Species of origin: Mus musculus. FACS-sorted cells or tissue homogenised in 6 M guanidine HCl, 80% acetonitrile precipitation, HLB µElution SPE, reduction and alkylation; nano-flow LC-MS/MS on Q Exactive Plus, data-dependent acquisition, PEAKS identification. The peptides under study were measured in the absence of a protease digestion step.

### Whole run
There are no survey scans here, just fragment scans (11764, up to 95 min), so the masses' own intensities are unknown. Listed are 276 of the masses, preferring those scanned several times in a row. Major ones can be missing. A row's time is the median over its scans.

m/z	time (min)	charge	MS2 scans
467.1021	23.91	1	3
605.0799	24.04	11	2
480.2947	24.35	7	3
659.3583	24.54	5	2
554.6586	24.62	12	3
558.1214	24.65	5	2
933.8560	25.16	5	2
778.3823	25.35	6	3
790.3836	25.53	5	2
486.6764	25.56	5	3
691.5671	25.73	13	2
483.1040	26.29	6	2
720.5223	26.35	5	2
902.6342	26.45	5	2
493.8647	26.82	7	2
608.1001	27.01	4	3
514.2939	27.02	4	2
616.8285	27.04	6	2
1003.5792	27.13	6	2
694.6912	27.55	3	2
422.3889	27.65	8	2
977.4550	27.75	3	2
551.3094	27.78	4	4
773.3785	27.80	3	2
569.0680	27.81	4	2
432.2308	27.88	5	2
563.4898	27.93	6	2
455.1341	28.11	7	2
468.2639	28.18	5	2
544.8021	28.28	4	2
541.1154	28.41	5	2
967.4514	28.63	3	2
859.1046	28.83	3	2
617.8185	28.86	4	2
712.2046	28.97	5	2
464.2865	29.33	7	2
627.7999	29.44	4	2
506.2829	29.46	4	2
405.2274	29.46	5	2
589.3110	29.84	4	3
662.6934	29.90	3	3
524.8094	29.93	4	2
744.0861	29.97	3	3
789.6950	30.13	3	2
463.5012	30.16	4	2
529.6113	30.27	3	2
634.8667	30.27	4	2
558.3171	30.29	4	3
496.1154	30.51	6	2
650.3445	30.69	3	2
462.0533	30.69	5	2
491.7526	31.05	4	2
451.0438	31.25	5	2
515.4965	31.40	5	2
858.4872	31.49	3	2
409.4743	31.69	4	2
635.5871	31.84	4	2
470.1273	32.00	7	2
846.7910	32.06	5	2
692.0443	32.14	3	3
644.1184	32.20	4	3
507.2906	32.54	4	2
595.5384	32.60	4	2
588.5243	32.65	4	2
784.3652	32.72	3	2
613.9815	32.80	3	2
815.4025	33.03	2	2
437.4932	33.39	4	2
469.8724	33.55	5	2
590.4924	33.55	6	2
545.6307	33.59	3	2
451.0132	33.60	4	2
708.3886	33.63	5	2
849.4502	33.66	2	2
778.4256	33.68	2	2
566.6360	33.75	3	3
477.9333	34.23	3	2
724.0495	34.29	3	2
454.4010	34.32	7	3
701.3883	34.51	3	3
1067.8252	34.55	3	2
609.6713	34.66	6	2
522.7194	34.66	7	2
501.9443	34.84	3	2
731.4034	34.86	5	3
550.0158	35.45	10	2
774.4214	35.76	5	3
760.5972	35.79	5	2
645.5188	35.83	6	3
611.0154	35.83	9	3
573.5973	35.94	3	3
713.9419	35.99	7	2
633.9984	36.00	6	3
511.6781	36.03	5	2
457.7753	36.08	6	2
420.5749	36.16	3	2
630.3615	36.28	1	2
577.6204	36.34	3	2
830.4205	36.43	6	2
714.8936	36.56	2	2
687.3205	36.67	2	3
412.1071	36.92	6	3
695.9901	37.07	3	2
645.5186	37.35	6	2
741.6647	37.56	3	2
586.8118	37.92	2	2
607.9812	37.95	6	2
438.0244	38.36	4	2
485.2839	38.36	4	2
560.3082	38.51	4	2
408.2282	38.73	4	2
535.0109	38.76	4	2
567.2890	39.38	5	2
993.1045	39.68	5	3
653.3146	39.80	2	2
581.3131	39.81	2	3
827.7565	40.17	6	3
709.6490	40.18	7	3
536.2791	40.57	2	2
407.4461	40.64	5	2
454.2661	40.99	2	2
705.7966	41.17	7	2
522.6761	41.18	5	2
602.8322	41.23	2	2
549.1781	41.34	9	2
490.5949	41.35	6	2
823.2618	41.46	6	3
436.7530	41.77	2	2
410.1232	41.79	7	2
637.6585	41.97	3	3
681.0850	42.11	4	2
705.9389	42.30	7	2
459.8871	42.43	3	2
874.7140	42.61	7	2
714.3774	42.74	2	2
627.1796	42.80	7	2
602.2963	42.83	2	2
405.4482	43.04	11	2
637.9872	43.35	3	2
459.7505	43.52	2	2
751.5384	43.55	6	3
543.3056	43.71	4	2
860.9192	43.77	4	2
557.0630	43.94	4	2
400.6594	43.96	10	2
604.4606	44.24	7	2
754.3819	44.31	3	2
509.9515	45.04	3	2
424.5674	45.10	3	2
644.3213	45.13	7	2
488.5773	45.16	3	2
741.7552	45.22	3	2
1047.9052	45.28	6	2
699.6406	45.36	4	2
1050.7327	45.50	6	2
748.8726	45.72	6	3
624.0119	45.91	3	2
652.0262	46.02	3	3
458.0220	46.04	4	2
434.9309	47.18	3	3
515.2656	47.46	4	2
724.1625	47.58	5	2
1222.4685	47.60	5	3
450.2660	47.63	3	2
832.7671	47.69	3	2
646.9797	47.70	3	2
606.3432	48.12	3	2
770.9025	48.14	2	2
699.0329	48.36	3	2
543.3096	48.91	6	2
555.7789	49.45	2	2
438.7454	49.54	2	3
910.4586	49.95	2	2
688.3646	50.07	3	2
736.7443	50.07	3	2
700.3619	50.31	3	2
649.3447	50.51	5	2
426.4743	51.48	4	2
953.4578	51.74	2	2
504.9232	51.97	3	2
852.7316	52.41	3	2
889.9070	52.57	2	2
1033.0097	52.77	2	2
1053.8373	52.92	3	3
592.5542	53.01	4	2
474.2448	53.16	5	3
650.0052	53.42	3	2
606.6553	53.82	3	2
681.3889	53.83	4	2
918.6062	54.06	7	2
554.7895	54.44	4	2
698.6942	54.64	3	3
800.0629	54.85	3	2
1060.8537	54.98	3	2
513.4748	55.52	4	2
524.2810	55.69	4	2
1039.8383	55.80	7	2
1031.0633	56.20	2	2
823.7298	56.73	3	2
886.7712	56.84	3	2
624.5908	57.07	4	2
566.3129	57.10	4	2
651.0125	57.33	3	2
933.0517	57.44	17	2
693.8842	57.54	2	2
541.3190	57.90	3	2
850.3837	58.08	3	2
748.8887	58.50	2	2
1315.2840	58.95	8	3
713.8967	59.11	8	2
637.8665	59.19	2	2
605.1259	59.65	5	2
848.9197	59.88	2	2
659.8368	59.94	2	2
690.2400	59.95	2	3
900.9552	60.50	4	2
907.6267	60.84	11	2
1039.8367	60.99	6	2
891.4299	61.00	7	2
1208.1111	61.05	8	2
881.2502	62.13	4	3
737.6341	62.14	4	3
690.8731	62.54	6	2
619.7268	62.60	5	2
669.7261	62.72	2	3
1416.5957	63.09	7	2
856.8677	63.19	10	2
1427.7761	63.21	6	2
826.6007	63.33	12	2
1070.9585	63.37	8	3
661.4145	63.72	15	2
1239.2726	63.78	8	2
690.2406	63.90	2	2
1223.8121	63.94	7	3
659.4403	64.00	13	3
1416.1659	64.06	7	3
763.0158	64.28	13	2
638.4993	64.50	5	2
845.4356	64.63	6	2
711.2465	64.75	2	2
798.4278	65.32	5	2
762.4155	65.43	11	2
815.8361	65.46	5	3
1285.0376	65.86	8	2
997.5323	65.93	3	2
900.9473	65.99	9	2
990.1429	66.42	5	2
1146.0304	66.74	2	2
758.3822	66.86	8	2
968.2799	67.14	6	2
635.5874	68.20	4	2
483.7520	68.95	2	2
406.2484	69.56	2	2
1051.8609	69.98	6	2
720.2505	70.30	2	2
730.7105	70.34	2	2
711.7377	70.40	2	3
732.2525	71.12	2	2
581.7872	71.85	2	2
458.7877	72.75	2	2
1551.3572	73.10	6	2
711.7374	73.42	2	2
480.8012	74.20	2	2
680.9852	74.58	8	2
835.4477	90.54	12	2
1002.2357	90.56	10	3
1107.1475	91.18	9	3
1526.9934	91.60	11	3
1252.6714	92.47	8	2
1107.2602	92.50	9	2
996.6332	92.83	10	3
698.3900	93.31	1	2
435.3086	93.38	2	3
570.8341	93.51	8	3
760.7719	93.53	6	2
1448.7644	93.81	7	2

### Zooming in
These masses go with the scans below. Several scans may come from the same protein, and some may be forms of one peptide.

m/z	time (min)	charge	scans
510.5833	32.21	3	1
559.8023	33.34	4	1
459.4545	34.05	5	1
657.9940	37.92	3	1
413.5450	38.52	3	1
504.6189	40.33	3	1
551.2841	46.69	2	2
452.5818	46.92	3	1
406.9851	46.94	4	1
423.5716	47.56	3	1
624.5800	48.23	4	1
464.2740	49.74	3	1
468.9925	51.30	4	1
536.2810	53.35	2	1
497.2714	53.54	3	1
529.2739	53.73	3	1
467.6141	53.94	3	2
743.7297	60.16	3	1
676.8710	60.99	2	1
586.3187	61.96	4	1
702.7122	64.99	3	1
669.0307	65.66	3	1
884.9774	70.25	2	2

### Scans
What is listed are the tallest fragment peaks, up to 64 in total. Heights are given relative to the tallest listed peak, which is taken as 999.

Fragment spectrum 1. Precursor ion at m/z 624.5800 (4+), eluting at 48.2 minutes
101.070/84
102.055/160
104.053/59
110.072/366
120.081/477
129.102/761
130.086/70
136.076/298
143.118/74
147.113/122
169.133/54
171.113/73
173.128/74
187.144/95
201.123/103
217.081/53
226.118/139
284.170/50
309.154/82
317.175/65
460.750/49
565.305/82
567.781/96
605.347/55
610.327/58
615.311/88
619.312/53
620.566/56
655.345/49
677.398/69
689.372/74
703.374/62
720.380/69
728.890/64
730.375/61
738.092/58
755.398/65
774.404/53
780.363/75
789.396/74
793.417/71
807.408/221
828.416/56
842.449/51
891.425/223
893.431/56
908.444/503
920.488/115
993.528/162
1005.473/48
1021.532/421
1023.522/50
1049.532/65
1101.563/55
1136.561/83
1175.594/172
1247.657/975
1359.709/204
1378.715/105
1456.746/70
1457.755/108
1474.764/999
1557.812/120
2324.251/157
Interpreted peaks:
* 147.113 = y1
* 284.170 = y2
* 605.347 = y5
* 720.380 = y6
* 807.408 = y7
* 920.488 = y8
* 460.750 = y8^2
* 1049.532 = y9
* 1136.561 = y10
* 689.372 = y13^2
* 1474.764 = y14
* 565.305 = b5
* 793.417 = b7
* 908.444 = b8
* 1021.532 = b9
* 1175.594 = b11
* 1359.709 = b13
* 129.102 = y1-18
* 130.086 = y1-17
* 789.396 = y7-18
* 1456.746 = y14-18
* 1457.755 = y14-17
* 728.890 = y14-18^2
* 891.425 = b8-17
* 1101.563 = b10-17
* 615.311 = b12-17^2
* 1557.812 = b15-18
* 993.528 = b19-18^2
* 143.118 = int. AV-28
* 171.113 = int. AV
* 173.128 = int. LS-28
* 201.123 = int. LS
* 217.081 = int. SE
* 226.118 = int. PGA
* 102.055 = imm(E)
* 110.072 = imm(H)
Top candidate: KAVEHLDDLPGALSELSDLHAHK [confident, 99%]
From: Hemoglobin subunit alpha (HBA, P01966, Bos taurus) (or a close relative), a common contaminant

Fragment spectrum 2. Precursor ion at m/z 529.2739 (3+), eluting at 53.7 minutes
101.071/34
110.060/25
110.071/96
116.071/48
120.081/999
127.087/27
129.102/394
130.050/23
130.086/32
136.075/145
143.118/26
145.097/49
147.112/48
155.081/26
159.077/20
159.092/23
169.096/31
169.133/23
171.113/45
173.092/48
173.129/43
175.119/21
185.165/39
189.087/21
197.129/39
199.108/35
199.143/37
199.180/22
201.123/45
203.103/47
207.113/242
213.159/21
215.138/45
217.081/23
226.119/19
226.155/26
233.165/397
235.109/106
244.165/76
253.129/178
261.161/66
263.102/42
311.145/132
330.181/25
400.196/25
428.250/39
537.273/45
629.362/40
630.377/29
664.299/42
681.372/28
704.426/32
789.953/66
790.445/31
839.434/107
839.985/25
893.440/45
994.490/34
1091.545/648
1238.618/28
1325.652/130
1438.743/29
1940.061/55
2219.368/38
Interpreted peaks:
* 253.129 = y2
* 400.196 = y3
* 664.299 = y5
* 893.440 = y7
* 994.490 = y8
* 1091.545 = y9
* 1238.618 = y10
* 1325.652 = y11
* 1438.743 = y12
* 261.161 = b2
* 537.273 = y9-18^2
* 330.181 = b3-18
* 233.165 = a2
* 171.113 = int. PT-28
* 173.129 = int. LS-28
* 199.108 = int. PT
* 201.123 = int. LS
* 203.103 = int. TT
* 428.250 = int. PTTK
* 110.071 = imm(H)
* 120.081 = imm(F)
* 136.075 = imm(Y)
Top candidate: FLSFPTTKTYFPH [confident, 99%]
From: Hemoglobin subunit alpha (HBA, P01966, Bos taurus) (or a close relative), a common contaminant

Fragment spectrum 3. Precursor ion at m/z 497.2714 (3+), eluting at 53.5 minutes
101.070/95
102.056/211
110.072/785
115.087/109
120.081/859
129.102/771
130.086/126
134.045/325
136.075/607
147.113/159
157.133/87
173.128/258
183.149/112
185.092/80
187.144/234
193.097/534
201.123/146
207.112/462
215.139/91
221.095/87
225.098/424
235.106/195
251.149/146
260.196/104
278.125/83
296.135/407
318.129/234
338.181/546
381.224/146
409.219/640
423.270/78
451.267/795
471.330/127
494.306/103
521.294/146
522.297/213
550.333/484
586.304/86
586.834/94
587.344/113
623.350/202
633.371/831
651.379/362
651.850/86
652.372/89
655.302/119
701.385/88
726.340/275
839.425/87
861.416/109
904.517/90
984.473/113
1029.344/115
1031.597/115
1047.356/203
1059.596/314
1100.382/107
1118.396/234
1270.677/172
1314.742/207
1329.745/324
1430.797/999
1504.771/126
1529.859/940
Interpreted peaks:
* 134.045 = y1
* 318.129 = y3
* 655.302 = y6
* 726.340 = y7
* 839.425 = y8
* 225.098 = b2
* 338.181 = b3
* 451.267 = b4
* 550.333 = b5
* 651.379 = b6
* 1059.596 = b10
* 904.517 = b9-18
* 521.294 = b10-18^2
* 423.270 = a4
* 1031.597 = a10
* 278.125 = int. ASH-18
* 296.135 = int. ASH
* 409.219 = int. LASH
* 110.072 = imm(H)
Top candidate: HSLLVTLASHLPSD [confident, 99%]
From: Hemoglobin subunit alpha (HBA, P01966, Bos taurus) (or a close relative), a common contaminant

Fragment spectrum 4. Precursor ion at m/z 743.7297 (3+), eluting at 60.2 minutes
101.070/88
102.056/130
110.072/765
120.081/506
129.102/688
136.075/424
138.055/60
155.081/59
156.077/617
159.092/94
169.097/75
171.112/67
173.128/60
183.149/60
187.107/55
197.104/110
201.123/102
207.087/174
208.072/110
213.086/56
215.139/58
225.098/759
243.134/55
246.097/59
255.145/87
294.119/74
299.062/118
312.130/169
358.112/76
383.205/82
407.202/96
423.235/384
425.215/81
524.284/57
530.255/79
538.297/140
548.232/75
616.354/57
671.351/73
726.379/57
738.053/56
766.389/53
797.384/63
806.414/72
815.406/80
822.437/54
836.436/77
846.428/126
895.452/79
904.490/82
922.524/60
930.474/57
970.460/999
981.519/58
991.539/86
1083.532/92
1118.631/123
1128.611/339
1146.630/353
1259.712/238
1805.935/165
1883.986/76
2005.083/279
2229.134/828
Interpreted peaks:
* 156.077 = y1
* 255.145 = y2
* 423.235 = y4
* 524.284 = y5
* 671.351 = y6
* 970.460 = y9
* 1083.532 = y10
* 2005.083 = y19
* 225.098 = b2
* 312.130 = b3
* 425.215 = b4
* 538.297 = b5
* 922.524 = b9
* 1146.630 = b11
* 1259.712 = b12
* 207.087 = b2-18
* 294.119 = b3-18
* 407.202 = b4-18
* 1128.611 = b11-18
* 197.104 = a2
* 1118.631 = a11
* 738.053 = prec-17^3
* 169.097 = int. PA
* 171.112 = int. AV
* 173.128 = int. SL-28
* 201.123 = int. SL
* 215.139 = int. TL
* 548.232 = int. PSDFT
* 110.072 = imm(H)
* 120.081 = imm(F)
Top candidate: SHSLLVTLASHLPSDFTPAVH [confident, 99%]
From: Hemoglobin subunit alpha (HBA, P01966, Bos taurus) (or a close relative), a common contaminant

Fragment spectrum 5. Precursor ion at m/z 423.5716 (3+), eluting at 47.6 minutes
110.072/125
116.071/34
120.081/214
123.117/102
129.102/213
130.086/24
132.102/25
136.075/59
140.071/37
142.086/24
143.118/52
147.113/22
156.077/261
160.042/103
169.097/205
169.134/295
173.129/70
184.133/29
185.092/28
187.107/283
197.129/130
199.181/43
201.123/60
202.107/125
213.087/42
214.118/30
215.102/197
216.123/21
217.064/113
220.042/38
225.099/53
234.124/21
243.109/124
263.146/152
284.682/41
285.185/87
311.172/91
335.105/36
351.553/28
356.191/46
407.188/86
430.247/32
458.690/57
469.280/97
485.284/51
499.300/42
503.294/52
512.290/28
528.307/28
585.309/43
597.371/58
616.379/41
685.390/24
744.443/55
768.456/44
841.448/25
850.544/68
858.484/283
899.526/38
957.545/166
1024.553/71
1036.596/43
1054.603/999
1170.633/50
Interpreted peaks:
* 156.077 = y1
* 243.109 = y2
* 356.191 = y3
* 469.280 = y4
* 597.371 = y5
* 744.443 = y6
* 858.484 = y7
* 957.545 = y8
* 1054.603 = y9
* 585.309 = y10^2
* 215.102 = b2
* 225.099 = y2-18
* 841.448 = y7-17
* 1036.596 = y9-18
* 187.107 = a2
* 169.134 = int. PV-28
* 173.129 = int. LS-28
* 185.092 = int. DP-28
* 197.129 = int. PV
* 201.123 = int. LS
* 213.087 = int. DP
* 214.118 = int. VN
* 311.172 = int. PVN
* 503.294 = int. NFKL
* 110.072 = imm(H)
* 120.081 = imm(F)
Top candidate: VDPVNFKLLSH [confident, 99%]
From: Hemoglobin subunit alpha (HBA, P01966, Bos taurus) (or a close relative), a common contaminant

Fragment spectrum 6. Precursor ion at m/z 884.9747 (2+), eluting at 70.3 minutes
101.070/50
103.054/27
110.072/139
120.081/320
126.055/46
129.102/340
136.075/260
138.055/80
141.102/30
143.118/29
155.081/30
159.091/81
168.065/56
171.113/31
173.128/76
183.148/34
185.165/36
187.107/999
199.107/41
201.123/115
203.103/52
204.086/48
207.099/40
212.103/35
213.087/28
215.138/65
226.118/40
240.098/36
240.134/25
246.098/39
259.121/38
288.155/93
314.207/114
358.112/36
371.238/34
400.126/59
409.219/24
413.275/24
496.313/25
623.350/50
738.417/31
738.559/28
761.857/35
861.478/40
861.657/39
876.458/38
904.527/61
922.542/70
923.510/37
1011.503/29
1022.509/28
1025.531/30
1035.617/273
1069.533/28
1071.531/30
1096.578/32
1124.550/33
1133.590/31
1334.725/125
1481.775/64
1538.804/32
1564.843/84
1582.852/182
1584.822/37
Interpreted peaks:
* 187.107 = y2
* 288.155 = y3
* 201.123 = b2
* 314.207 = b3
* 413.275 = b4
* 922.542 = b9
* 1035.617 = b10
* 1334.725 = b13
* 1582.852 = b15
* 496.313 = b5-18
* 904.527 = b9-18
* 1564.843 = b15-18
* 173.128 = a2
* 876.458 = prec-17^2
* 171.113 = int. TP-28
* 199.107 = int. TP
* 215.138 = int. TL
* 409.219 = int. LASH
* 110.072 = imm(H)
* 120.081 = imm(F)
Top candidate: SLLVTLASHLPSDFTPA [confident, 99%]
From: Hemoglobin subunit alpha (HBA, P01966, Bos taurus) (or a close relative), a common contaminant

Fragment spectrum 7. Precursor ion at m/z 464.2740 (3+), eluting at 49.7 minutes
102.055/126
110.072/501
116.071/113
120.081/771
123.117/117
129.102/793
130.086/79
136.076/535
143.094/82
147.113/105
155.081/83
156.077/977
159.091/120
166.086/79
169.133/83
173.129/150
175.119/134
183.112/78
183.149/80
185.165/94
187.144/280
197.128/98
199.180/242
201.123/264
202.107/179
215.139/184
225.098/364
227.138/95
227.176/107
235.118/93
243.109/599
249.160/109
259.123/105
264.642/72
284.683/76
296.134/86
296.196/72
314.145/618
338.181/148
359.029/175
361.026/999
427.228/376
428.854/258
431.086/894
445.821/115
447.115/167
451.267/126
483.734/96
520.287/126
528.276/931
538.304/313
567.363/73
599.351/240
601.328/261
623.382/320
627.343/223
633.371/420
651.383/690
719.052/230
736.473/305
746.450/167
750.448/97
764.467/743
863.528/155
Interpreted peaks:
* 156.077 = y1
* 243.109 = y2
* 314.145 = y3
* 427.228 = y4
* 528.276 = y5
* 264.642 = y5^2
* 627.343 = y6
* 227.176 = b2
* 451.267 = b4
* 538.304 = b5
* 651.383 = b6
* 764.467 = b7
* 863.528 = b8
* 225.098 = y2-18
* 296.134 = y3-18
* 296.196 = b3-18
* 520.287 = b5-18
* 633.371 = b6-18
* 746.450 = b7-18
* 199.180 = a2
* 736.473 = a7
* 173.129 = int. LS-28
* 183.112 = int. LS-18
* 187.144 = int. TL-28
* 197.128 = int. TL-18
* 201.123 = int. LS
* 215.139 = int. TL
* 338.181 = int. LSH
* 110.072 = imm(H)
Top candidate: LLSHSLLVTLASH [confident, 99%]
From: Hemoglobin subunit alpha (HBA, P01966, Bos taurus) (or a close relative), a common contaminant

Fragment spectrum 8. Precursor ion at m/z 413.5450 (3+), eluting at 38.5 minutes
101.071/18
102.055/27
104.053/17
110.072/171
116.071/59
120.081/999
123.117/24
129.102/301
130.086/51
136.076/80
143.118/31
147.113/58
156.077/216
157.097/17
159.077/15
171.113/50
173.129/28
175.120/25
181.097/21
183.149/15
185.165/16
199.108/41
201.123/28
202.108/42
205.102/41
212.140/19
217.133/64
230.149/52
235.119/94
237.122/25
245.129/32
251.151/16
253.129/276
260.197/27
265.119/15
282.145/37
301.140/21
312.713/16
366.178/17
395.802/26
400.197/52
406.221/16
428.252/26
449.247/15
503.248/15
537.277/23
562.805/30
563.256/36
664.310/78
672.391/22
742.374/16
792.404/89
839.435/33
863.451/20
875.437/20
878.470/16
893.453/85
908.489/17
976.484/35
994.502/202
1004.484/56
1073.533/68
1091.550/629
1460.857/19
Against scan 2, the neutral mass is about 347.19 Da lighter. Shared peaks include scan 2's y2, y3, y5, y7, y8 and y9.
Interpreted peaks:
* 156.077 = y1
* 253.129 = y2
* 400.197 = y3
* 563.256 = y4
* 664.310 = y5
* 792.404 = y6
* 893.453 = y7
* 994.502 = y8
* 1091.550 = y9
* 245.129 = b2
* 839.435 = b7
* 235.119 = y2-18
* 875.437 = y7-18
* 976.484 = y8-18
* 1073.533 = y9-18
* 537.277 = y9-18^2
* 217.133 = a2
* 171.113 = int. PT-28
* 181.097 = int. PT-18
* 199.108 = int. PT
* 212.140 = int. TK-18
* 230.149 = int. TK
* 237.122 = int. TY-28
* 265.119 = int. TY
* 428.252 = int. PTTK
* 110.072 = imm(H)
* 120.081 = imm(F)
* 136.076 = imm(Y)
Top candidate: FPTTKTYFPH [confident, 99%]
From: Hemoglobin subunit alpha (HBA, P01966, Bos taurus) (or a close relative), a common contaminant

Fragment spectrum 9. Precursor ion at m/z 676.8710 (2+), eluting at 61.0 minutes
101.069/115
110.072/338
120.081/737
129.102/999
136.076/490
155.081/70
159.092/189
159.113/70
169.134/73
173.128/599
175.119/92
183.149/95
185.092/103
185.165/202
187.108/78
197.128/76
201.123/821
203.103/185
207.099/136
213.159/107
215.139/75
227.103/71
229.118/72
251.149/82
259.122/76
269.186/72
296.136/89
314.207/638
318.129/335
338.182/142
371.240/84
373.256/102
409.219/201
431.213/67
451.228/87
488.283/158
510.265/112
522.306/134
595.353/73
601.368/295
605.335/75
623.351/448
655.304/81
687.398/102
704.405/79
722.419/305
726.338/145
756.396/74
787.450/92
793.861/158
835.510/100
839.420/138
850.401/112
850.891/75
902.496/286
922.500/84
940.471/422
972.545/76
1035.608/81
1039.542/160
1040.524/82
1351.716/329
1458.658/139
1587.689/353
Compared with scan 3, this peptide measures about 137.06 Da lighter. Shared peaks include that scan's y3, y6, y7 and y8. Moved by the same mass: scan 3's b4 to 314.207 (b3 here).
Interpreted peaks:
* 318.129 = y3
* 431.213 = y4
* 655.304 = y6
* 726.338 = y7
* 839.420 = y8
* 940.471 = y9
* 1039.542 = y10
* 201.123 = b2
* 314.207 = b3
* 173.128 = a2
* 296.136 = int. ASH
* 338.182 = int. SHL
* 409.219 = int. LASH
* 110.072 = imm(H)
Top candidate: SLLVTLASHLPSD [probable, 90%]
From: Hemoglobin subunit alpha (HBA, P01966, Bos taurus) (or a close relative), a common contaminant

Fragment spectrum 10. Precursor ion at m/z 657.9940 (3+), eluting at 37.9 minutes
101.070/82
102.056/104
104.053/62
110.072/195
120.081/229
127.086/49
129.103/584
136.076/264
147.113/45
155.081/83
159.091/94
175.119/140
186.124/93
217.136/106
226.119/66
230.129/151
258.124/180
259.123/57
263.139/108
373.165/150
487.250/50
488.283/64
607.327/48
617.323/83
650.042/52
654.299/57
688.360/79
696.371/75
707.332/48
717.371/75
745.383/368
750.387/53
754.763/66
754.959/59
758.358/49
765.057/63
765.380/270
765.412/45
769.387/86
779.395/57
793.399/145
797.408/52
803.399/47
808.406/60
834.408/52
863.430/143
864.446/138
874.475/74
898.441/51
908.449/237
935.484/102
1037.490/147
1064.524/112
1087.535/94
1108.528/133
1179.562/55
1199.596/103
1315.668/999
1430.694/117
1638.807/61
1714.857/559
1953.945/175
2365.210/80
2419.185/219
Interpreted peaks:
* 175.119 = y1
* 488.283 = y4
* 617.323 = y5
* 688.360 = y6
* 745.383 = y7
* 908.449 = y8
* 1037.490 = y9
* 1108.528 = y10
* 1179.562 = y11
* 765.380 = y15^2
* 1714.857 = y17
* 258.124 = b2
* 793.399 = b8
* 864.446 = b9
* 935.484 = b10
* 1064.524 = b11
* 707.332 = y14-17^2
* 230.129 = a2
* 765.412 = a8
* 186.124 = int. GK
* 102.056 = imm(E)
* 110.072 = imm(H)
* 136.076 = imm(Y)
* 159.091 = imm(W)
Top candidate: AWGKVGGHAAEYGAEALER [confident, 99%]
From: Hemoglobin subunit alpha (HBA, P01966, Bos taurus) (or a close relative), a common contaminant

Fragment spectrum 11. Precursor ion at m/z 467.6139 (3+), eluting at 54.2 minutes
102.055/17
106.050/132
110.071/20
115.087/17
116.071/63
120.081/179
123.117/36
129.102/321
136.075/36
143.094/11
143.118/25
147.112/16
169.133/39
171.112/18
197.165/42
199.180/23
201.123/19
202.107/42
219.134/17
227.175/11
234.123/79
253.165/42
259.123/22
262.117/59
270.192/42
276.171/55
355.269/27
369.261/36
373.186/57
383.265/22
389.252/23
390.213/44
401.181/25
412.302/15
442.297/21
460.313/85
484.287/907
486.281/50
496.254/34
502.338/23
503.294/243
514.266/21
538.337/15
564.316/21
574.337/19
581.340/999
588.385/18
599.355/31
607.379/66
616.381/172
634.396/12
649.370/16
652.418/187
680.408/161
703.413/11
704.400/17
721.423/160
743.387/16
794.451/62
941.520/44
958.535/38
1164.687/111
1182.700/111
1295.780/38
Interpreted peaks:
* 106.050 = y1
* 219.134 = y2
* 460.313 = y4
* 607.379 = y5
* 721.423 = y6
* 270.192 = b2
* 369.261 = b3
* 484.287 = b4
* 581.340 = b5
* 680.408 = b6
* 794.451 = b7
* 941.520 = b8
* 1182.700 = b10
* 1295.780 = b11
* 201.123 = y2-18
* 442.297 = y4-18
* 703.413 = y6-18
* 704.400 = y6-17
* 253.165 = b2-17
* 564.316 = b5-17
* 1164.687 = b10-18
* 199.180 = int. LL-28
* 227.175 = int. LL
* 234.123 = int. NF-28
* 262.117 = int. NF
* 276.171 = int. FK
* 355.269 = int. KLL
* 389.252 = int. FKL
* 390.213 = int. NFK
* 502.338 = int. FKLL
* 503.294 = int. NFKL
* 120.081 = imm(F)
Top candidate: LRVDPVNFKLLS [confident, 99%]
From: Hemoglobin subunit alpha (HBA, P01966, Bos taurus) (or a close relative), a common contaminant

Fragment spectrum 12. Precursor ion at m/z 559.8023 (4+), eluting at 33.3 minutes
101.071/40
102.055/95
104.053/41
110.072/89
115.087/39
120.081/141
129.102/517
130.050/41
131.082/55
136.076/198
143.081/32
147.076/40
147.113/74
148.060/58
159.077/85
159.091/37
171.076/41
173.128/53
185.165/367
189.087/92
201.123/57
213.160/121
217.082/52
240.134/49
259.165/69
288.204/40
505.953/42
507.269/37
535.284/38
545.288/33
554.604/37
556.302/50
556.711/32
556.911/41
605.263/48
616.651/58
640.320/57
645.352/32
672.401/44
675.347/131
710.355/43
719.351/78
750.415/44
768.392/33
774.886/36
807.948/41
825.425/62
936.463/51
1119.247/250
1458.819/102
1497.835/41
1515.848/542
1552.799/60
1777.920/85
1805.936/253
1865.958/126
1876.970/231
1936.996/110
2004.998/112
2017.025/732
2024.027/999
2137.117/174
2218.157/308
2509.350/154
Interpreted peaks:
* 148.060 = y1
* 768.392 = y8
* 825.425 = y9
* 1865.958 = y19
* 1936.996 = y20
* 2024.027 = y21
* 675.347 = y21^3
* 2137.117 = y22
* 213.160 = b2
* 130.050 = y1-18
* 185.165 = a2
* 102.055 = imm(E)
* 110.072 = imm(H)
* 159.091 = imm(W)
Top candidate: VLSAADKGNVKAAWGKVGGHAAE [probable, 90%]
From: Hemoglobin subunit alpha (HBA, P01966, Bos taurus) (or a close relative), a common contaminant

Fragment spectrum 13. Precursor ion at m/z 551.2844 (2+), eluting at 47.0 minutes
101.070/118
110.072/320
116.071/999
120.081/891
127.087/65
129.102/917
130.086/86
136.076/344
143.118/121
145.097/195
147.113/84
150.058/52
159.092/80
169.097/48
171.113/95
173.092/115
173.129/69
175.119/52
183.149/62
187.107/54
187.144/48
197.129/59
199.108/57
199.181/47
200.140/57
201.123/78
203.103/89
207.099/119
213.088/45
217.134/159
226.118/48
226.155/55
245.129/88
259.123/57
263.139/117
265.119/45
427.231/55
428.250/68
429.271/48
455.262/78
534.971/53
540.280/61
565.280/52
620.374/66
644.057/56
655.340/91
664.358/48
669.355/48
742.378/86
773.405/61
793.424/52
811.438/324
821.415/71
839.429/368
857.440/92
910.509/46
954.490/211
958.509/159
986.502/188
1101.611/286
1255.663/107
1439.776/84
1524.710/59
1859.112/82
Relative to scan 8, this peptide measures about 137.06 Da lighter. Shared peaks include that scan's b2 and b7. Moved by the same mass: scan 8's y2 to 116.071 (y1 here), y3 to 263.139 (y2 here), y6 to 655.340 (y5 here), y8 to 857.440 (y7 here), y9 to 954.490 (y8 here).
Interpreted peaks:
* 116.071 = y1
* 263.139 = y2
* 655.340 = y5
* 857.440 = y7
* 954.490 = y8
* 245.129 = b2
* 839.429 = b7
* 986.502 = b8
* 821.415 = b7-18
* 217.134 = a2
* 811.438 = a7
* 958.509 = a8
* 171.113 = int. PT-28
* 199.108 = int. PT
* 203.103 = int. TT
* 265.119 = int. TY
* 428.250 = int. PTTK
* 540.280 = int. KTYF
* 120.081 = imm(F)
* 136.076 = imm(Y)
Top candidate: FPTTKTYFP [probable, 85%]
From: Hemoglobin subunit alpha (HBA, P01966, Bos taurus) (or a close relative), a common contaminant

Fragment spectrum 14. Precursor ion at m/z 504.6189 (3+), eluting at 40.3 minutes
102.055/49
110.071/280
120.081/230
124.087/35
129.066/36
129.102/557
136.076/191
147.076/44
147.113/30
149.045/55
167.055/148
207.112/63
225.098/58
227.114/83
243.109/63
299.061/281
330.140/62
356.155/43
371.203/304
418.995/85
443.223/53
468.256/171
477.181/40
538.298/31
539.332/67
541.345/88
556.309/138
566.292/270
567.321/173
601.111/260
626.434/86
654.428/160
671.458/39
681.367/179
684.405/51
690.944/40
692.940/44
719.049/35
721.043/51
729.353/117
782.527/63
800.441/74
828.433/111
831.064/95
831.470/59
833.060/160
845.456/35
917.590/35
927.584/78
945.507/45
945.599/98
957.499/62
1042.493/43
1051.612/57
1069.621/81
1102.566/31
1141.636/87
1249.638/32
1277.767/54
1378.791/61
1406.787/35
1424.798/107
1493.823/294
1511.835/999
Interpreted peaks:
* 243.109 = y2
* 330.140 = y3
* 443.223 = y4
* 556.309 = y5
* 684.405 = y6
* 831.470 = y7
* 945.507 = y8
* 1141.636 = y10
* 371.203 = b3
* 468.256 = b4
* 567.321 = b5
* 681.367 = b6
* 828.433 = b7
* 1069.621 = b9
* 1406.787 = b12
* 225.098 = y2-18
* 538.298 = y5-18
* 120.081 = b2-17^2
* 1051.612 = b9-18
* 539.332 = a5
* 800.441 = a7
* 1378.791 = a12
* 1511.835 = prec
* 110.071 = imm(H)
Top candidate: RVDPVNFKLLSHS [probable, 90%]
From: Hemoglobin subunit alpha (HBA, P01966, Bos taurus) (or a close relative), a common contaminant

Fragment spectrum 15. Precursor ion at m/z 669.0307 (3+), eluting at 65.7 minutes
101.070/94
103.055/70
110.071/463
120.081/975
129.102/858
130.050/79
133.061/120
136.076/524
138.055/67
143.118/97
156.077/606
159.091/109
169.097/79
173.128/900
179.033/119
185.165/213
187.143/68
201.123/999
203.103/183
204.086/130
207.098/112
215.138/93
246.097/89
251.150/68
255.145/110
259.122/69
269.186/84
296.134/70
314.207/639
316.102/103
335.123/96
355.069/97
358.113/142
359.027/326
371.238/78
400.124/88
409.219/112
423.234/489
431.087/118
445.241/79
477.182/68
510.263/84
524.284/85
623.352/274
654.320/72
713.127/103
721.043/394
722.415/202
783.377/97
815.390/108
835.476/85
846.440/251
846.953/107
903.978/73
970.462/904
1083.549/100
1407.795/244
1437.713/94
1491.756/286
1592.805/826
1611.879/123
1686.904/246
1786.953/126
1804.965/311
Against scan 4, this peptide measures about 224.10 Da lighter. Shared peaks include scan 4's y1, y2, y4, y5, y9 and y10. Shifted by that mass: scan 4's b4 to 201.123 (b2 here), b5 to 314.207 (b3 here).
Interpreted peaks:
* 156.077 = y1
* 255.145 = y2
* 423.234 = y4
* 524.284 = y5
* 970.462 = y9
* 1083.549 = y10
* 654.320 = y12^2
* 1491.756 = y14
* 1592.805 = y15
* 846.440 = y16^2
* 1804.965 = y17
* 201.123 = b2
* 314.207 = b3
* 1786.953 = y17-18
* 173.128 = a2
* 169.097 = int. PA
* 187.143 = int. TL-28
* 215.138 = int. TL
* 251.150 = int. HL
* 296.134 = int. ASH
* 409.219 = int. LASH
* 110.071 = imm(H)
* 120.081 = imm(F)
Top candidate: SLLVTLASHLPSDFTPAVH [confident, 99%]
From: Hemoglobin subunit alpha (HBA, P01966, Bos taurus) (or a close relative), a common contaminant

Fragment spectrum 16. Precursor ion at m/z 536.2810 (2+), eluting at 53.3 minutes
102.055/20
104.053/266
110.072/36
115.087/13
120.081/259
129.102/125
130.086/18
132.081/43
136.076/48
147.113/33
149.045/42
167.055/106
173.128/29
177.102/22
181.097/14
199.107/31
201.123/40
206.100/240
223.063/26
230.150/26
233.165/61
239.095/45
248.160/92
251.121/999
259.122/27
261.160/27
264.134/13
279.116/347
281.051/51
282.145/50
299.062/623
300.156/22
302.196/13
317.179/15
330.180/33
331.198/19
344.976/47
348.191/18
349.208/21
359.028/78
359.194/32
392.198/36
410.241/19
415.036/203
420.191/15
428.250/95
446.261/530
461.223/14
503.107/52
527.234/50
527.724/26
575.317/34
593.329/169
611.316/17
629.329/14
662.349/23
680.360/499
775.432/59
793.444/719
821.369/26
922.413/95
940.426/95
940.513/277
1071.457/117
Interpreted peaks:
* 147.113 = y1
* 248.160 = y2
* 349.208 = y3
* 446.261 = y4
* 593.329 = y5
* 680.360 = y6
* 793.444 = y7
* 940.513 = y8
* 279.116 = b2
* 392.198 = b3
* 129.102 = y1-18
* 130.086 = y1-17
* 230.150 = y2-18
* 331.198 = y3-18
* 428.250 = y4-18
* 575.317 = y5-18
* 662.349 = y6-18
* 775.432 = y7-18
* 461.223 = b4-18
* 251.121 = a2
* 173.128 = int. LS-28
* 181.097 = int. PT-18
* 199.107 = int. PT
* 201.123 = int. LS
* 233.165 = int. FL-28
* 261.160 = int. FL
* 282.145 = int. PTT-18
* 300.156 = int. PTT
* 330.180 = int. FLS-18
* 348.191 = int. FLS
* 104.053 = imm(M)
* 120.081 = imm(F)
Top candidate: MFLSFPTTK [confident, 99%]
From: Hemoglobin subunit alpha (HBA, P01966, Bos taurus) (or a close relative), a common contaminant

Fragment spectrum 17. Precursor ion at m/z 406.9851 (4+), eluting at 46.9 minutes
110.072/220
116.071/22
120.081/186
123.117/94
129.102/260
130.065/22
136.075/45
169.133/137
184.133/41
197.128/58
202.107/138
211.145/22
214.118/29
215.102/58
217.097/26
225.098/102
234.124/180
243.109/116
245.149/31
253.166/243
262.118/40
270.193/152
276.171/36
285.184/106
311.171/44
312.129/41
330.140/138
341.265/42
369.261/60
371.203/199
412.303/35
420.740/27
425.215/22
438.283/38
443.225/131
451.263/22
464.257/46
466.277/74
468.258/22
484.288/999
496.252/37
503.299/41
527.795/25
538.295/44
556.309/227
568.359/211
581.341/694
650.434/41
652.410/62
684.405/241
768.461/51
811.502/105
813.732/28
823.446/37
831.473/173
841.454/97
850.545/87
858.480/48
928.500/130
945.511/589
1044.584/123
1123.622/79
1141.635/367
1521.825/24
Against scan 14, the neutral mass is about 113.08 Da heavier. Recurring here: that scan's y2, y3, y4, y5, y6, y7, y8 and y10. Shifted by that mass: that scan's b3 to 484.288 (b4 here), b4 to 581.341 (b5 here).
Interpreted peaks:
* 243.109 = y2
* 330.140 = y3
* 443.225 = y4
* 556.309 = y5
* 684.405 = y6
* 831.473 = y7
* 945.511 = y8
* 1044.584 = y9
* 1141.635 = y10
* 270.193 = b2
* 369.261 = b3
* 484.288 = b4
* 581.341 = b5
* 225.098 = y2-18
* 312.129 = y3-18
* 425.215 = y4-18
* 538.295 = y5-18
* 464.257 = y8-18^2
* 1123.622 = y10-18
* 253.166 = b2-17
* 466.277 = b4-18
* 341.265 = a3
* 169.133 = int. PV-28
* 197.128 = int. PV
* 214.118 = int. VN
* 215.102 = int. VD
* 234.124 = int. NF-28
* 262.118 = int. NF
* 276.171 = int. FK
* 311.171 = int. PVN
* 371.203 = int. RVD
* 451.263 = int. LLSH
* 468.258 = int. RVDP
* 503.299 = int. NFKL
* 110.072 = imm(H)
* 120.081 = imm(F)
Top candidate: LRVDPVNFKLLSHS [confident, 99%]
From: Hemoglobin subunit alpha (HBA, P01966, Bos taurus) (or a close relative), a common contaminant

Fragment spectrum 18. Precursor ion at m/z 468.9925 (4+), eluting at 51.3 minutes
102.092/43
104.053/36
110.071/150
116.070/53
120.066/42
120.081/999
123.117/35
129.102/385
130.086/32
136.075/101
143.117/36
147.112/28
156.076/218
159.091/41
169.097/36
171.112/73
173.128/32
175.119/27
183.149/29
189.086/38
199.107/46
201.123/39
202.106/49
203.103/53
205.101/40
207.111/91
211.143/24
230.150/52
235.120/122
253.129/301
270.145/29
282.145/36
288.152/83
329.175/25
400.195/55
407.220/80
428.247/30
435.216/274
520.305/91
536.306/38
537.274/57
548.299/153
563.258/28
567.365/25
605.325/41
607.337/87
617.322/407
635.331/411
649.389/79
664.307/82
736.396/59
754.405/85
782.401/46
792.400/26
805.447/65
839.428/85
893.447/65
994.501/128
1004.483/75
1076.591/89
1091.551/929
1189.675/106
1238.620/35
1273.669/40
Against scan 2, this peptide measures about 287.14 Da heavier. Shared peaks include that scan's y2, y3, y5, y7, y8, y9 and y10. Shifted by that mass: scan 2's b2 to 548.299 (b4 here).
Interpreted peaks:
* 156.076 = y1
* 253.129 = y2
* 400.195 = y3
* 563.258 = y4
* 664.307 = y5
* 792.400 = y6
* 893.447 = y7
* 994.501 = y8
* 1091.551 = y9
* 1238.620 = y10
* 288.152 = b2
* 435.216 = b3
* 548.299 = b4
* 635.331 = b5
* 782.401 = b6
* 605.325 = b10^2
* 235.120 = y2-18
* 537.274 = y9-18^2
* 617.322 = b5-18
* 407.220 = a3
* 520.305 = a4
* 607.337 = a5
* 754.405 = a6
* 171.112 = int. PT-28
* 173.128 = int. LS-28
* 199.107 = int. PT
* 201.123 = int. LS
* 203.103 = int. TT
* 230.150 = int. TK
* 428.247 = int. PTTK
* 104.053 = imm(M)
* 110.071 = imm(H)
* 120.081 = imm(F)
* 136.075 = imm(Y)
Top candidate: RMFLSFPTTKTYFPH [confident, 99%]
From: Hemoglobin subunit alpha (HBA, P01966, Bos taurus) (or a close relative), a common contaminant

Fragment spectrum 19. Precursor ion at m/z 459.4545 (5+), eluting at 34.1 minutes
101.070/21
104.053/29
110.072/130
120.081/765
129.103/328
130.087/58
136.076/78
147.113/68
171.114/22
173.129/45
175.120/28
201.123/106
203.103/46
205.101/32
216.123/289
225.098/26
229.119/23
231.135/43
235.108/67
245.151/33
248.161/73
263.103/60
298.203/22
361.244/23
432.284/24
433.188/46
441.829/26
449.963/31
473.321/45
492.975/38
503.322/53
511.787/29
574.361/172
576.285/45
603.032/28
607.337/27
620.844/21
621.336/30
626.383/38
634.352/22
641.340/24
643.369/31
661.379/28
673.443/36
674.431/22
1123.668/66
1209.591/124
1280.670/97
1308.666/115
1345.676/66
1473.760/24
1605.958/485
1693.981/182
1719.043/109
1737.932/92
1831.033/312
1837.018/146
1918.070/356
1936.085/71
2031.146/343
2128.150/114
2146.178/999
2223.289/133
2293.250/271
Interpreted peaks:
* 147.113 = y1
* 248.161 = y2
* 361.244 = y3
* 432.284 = y4
* 503.322 = y5
* 574.361 = y6
* 1123.668 = y12
* 626.383 = y13^2
* 1693.981 = y18
* 1831.033 = y19
* 1918.070 = y20
* 2031.146 = y21
* 2146.178 = y22
* 263.103 = b2
* 621.336 = b19^3
* 129.103 = y1-18
* 130.087 = y1-17
* 231.135 = y2-17
* 2128.150 = y22-18
* 1209.591 = b12-18
* 235.108 = a2
* 2293.250 = prec
* 171.114 = int. VA
* 173.129 = int. LS-28
* 201.123 = int. LS
* 225.098 = int. SH
* 229.119 = int. DL
* 101.070 = imm(Q)
* 110.072 = imm(H)
* 120.081 = imm(F)
Top candidate: FDLSHGSAQVKGHGAKVAAALTK [confident, 99%]
From: Hemoglobin subunit alpha (HBA, P01966, Bos taurus) (or a close relative), a common contaminant

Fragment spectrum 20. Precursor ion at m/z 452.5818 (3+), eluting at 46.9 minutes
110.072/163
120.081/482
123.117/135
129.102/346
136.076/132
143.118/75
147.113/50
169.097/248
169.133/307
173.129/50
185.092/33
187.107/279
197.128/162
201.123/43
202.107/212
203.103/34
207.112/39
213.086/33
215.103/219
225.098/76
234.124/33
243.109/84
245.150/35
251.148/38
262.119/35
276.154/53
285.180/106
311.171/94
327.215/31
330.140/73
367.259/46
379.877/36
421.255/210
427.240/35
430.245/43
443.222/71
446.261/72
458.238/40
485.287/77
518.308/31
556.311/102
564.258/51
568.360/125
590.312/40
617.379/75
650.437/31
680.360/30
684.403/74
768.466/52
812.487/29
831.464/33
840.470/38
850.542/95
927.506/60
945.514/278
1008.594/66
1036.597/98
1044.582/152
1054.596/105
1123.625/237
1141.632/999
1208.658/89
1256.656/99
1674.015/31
Against scan 5, the neutral mass is about 87.03 Da heavier. Shared peaks include that scan's b2. Shifted by that mass: that scan's y1 to 243.109 (y2 here), y2 to 330.140 (y3 here), y3 to 443.222 (y4 here), y4 to 556.311 (y5 here), y5 to 684.403 (y6 here).
Interpreted peaks:
* 243.109 = y2
* 330.140 = y3
* 443.222 = y4
* 556.311 = y5
* 684.403 = y6
* 831.464 = y7
* 945.514 = y8
* 1044.582 = y9
* 1141.632 = y10
* 1256.656 = y11
* 215.103 = b2
* 225.098 = y2-18
* 927.506 = y8-18
* 1123.625 = y10-18
* 1008.594 = b9-18
* 187.107 = a2
* 169.133 = int. PV-28
* 173.129 = int. LS-28
* 185.092 = int. DP-28
* 197.128 = int. PV
* 201.123 = int. LS
* 213.086 = int. DP
* 234.124 = int. NF-28
* 262.119 = int. NF
* 311.171 = int. PVN
* 458.238 = int. PVNF
* 110.072 = imm(H)
* 120.081 = imm(F)
Top candidate: VDPVNFKLLSHS [confident, 99%]
From: Hemoglobin subunit alpha (HBA, P01966, Bos taurus) (or a close relative), a common contaminant

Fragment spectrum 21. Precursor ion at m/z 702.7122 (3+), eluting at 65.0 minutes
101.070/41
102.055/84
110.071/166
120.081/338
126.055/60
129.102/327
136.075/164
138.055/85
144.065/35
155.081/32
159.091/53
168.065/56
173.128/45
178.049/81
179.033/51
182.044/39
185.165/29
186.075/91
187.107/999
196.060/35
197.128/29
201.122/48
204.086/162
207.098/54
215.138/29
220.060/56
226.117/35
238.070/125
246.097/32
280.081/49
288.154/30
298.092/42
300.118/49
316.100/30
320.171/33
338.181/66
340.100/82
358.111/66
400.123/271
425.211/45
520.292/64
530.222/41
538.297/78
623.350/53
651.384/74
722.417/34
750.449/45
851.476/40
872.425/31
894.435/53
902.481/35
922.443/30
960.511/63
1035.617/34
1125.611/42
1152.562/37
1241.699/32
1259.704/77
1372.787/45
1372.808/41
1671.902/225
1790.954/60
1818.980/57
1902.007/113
Compared with scan 6, the neutral mass is about 337.18 Da heavier. The peaks in common include scan 6's y2 and y3. Shifted by that mass: that scan's b2 to 538.297 (b5 here), b3 to 651.384 (b6 here), b4 to 750.449 (b7 here), b9 to 1259.704 (b12 here), b10 to 1372.787 (b13 here).
Interpreted peaks:
* 187.107 = y2
* 288.154 = y3
* 201.122 = b2
* 338.181 = b3
* 425.211 = b4
* 538.297 = b5
* 651.384 = b6
* 750.449 = b7
* 1035.617 = b10
* 1259.704 = b12
* 1372.787 = b13
* 1671.902 = b16
* 1818.980 = b17
* 960.511 = b18^2
* 320.171 = b3-18
* 1241.699 = b12-18
* 1902.007 = b18-18
* 173.128 = a2
* 197.128 = int. TL-18
* 215.138 = int. TL
* 300.118 = int. PSD
* 110.071 = imm(H)
* 120.081 = imm(F)
Top candidate: LSHSLLVTLASHLPSDFTPA [confident, 99%]
From: Hemoglobin subunit alpha (HBA, P01966, Bos taurus) (or a close relative), a common contaminant

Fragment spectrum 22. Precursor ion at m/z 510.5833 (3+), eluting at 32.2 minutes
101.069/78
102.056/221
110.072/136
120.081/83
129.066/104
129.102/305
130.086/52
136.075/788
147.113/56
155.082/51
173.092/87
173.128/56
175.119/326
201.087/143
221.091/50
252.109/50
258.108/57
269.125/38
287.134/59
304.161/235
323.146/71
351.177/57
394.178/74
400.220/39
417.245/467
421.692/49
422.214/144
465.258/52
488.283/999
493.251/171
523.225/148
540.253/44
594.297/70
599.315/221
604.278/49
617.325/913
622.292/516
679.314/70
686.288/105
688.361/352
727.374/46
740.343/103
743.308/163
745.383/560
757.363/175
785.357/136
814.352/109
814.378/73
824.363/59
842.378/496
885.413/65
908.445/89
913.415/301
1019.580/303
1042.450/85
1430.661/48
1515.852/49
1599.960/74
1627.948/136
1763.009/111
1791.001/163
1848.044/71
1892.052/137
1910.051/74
Compared with scan 10, this peptide measures about 442.23 Da lighter. The peaks in common include scan 10's y1, y4, y5, y6, y7 and y8. Moved by the same mass: that scan's b9 to 422.214 (b5 here), b10 to 493.251 (b6 here), b11 to 622.292 (b7 here).
Interpreted peaks:
* 175.119 = y1
* 304.161 = y2
* 417.245 = y3
* 488.283 = y4
* 617.325 = y5
* 688.361 = y6
* 745.383 = y7
* 908.445 = y8
* 1430.661 = y14
* 351.177 = b4
* 422.214 = b5
* 493.251 = b6
* 622.292 = b7
* 785.357 = b8
* 842.378 = b9
* 421.692 = b9^2
* 913.415 = b10
* 1042.450 = b11
* 287.134 = y2-17
* 400.220 = y3-17
* 599.315 = y5-18
* 727.374 = y7-18
* 604.278 = b7-18
* 824.363 = b9-18
* 129.102 = a2
* 465.258 = a6
* 594.297 = a7
* 757.363 = a8
* 814.378 = a9
* 129.066 = int. GA
* 173.092 = int. AE-28
* 201.087 = int. AE
* 221.091 = int. YG
* 252.109 = int. GGH
* 258.108 = int. GAE
* 323.146 = int. GGHA
* 102.056 = imm(E)
* 110.072 = imm(H)
* 136.075 = imm(Y)
Top candidate: VGGHAAEYGAEALER [probable, 95%]
From: Hemoglobin subunit alpha (HBA, P01966, Bos taurus) (or a close relative), a common contaminant

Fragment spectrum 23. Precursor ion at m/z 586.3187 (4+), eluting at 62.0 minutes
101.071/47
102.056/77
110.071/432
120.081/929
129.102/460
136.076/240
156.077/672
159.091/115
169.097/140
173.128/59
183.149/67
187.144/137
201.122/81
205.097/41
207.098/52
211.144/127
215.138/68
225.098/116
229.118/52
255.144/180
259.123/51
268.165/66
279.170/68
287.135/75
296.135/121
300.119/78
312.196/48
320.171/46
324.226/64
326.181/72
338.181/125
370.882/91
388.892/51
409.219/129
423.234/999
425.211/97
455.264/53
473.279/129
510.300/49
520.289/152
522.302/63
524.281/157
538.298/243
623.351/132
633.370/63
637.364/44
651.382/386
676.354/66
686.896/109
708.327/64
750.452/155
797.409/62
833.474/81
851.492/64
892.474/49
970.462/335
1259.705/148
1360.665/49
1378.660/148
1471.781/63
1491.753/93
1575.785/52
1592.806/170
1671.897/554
Against scan 4, this peptide measures about 113.08 Da heavier. Shared peaks include scan 4's y1, y2, y4, y5 and y9. Moved by the same mass: scan 4's b2 to 338.181 (b3 here), b3 to 425.211 (b4 here), b4 to 538.298 (b5 here), b5 to 651.382 (b6 here), b11 to 1259.705 (b12 here).
Interpreted peaks:
* 156.077 = y1
* 255.144 = y2
* 326.181 = y3
* 423.234 = y4
* 524.281 = y5
* 970.462 = y9
* 1378.660 = y13
* 1491.753 = y14
* 1592.806 = y15
* 201.122 = b2
* 338.181 = b3
* 425.211 = b4
* 538.298 = b5
* 651.382 = b6
* 750.452 = b7
* 851.492 = b8
* 1259.705 = b12
* 686.896 = b13^2
* 1671.897 = b16
* 1360.665 = y13-18
* 320.171 = b3-18
* 520.289 = b5-18
* 633.370 = b6-18
* 833.474 = b8-18
* 173.128 = a2
* 510.300 = a5
* 169.097 = int. PA
* 183.149 = int. LP-28
* 187.144 = int. TL-28
* 211.144 = int. LP
* 215.138 = int. TL
* 225.098 = int. SH
* 268.165 = int. PAV
* 296.135 = int. ASH
* 300.119 = int. PSD
* 409.219 = int. LASH
* 110.071 = imm(H)
* 120.081 = imm(F)
Top candidate: LSHSLLVTLASHLPSDFTPAVH [confident, 99%]
From: Hemoglobin subunit alpha (HBA, P01966, Bos taurus) (or a close relative), a common contaminant

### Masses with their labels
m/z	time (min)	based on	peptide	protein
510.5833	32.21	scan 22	VGGHAAEYGAEALER	HBA of Bos taurus (or a close relative), a contaminant
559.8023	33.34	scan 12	VLSAADKGNVKAAWGKVGGHAAE	HBA of Bos taurus (or a close relative), a contaminant
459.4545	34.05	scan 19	FDLSHGSAQVKGHGAKVAAALTK	HBA of Bos taurus (or a close relative), a contaminant
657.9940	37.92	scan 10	AWGKVGGHAAEYGAEALER	HBA of Bos taurus (or a close relative), a contaminant
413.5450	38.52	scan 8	FPTTKTYFPH	HBA of Bos taurus (or a close relative), a contaminant
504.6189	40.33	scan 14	RVDPVNFKLLSHS	HBA of Bos taurus (or a close relative), a contaminant
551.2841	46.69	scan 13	FPTTKTYFP	HBA of Bos taurus (or a close relative), a contaminant
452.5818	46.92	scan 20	VDPVNFKLLSHS	HBA of Bos taurus (or a close relative), a contaminant
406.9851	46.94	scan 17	LRVDPVNFKLLSHS	HBA of Bos taurus (or a close relative), a contaminant
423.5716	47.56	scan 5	VDPVNFKLLSH	HBA of Bos taurus (or a close relative), a contaminant
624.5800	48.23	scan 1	KAVEHLDDLPGALSELSDLHAHK	HBA of Bos taurus (or a close relative), a contaminant
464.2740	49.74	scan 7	LLSHSLLVTLASH	HBA of Bos taurus (or a close relative), a contaminant
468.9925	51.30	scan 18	RMFLSFPTTKTYFPH	HBA of Bos taurus (or a close relative), a contaminant
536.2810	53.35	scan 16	MFLSFPTTK	HBA of Bos taurus (or a close relative), a contaminant
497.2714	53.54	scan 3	HSLLVTLASHLPSD	HBA of Bos taurus (or a close relative), a contaminant
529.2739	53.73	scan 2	FLSFPTTKTYFPH	HBA of Bos taurus (or a close relative), a contaminant
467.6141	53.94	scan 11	LRVDPVNFKLLS	HBA of Bos taurus (or a close relative), a contaminant
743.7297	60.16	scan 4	SHSLLVTLASHLPSDFTPAVH	HBA of Bos taurus (or a close relative), a contaminant
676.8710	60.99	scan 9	SLLVTLASHLPSD	HBA of Bos taurus (or a close relative), a contaminant
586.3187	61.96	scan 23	LSHSLLVTLASHLPSDFTPAVH	HBA of Bos taurus (or a close relative), a contaminant
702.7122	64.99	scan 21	LSHSLLVTLASHLPSDFTPA	HBA of Bos taurus (or a close relative), a contaminant
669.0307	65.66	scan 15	SLLVTLASHLPSDFTPAVH	HBA of Bos taurus (or a close relative), a contaminant
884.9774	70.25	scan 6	SLLVTLASHLPSDFTPA	HBA of Bos taurus (or a close relative), a contaminant

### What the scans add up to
- Scans 1, 2, 3, 4, 5, 6, 7, 8, 9, 10, 11, 12, 13, 14, 15, 16, 17, 18, 19, 20, 21, 22 and 23: 23 peptides of Hemoglobin subunit alpha (HBA, P01966, Bos taurus), a common contaminant. These scans cover residues 2-123 of its 142 residues. 2 of the peptides could also come from a close relative.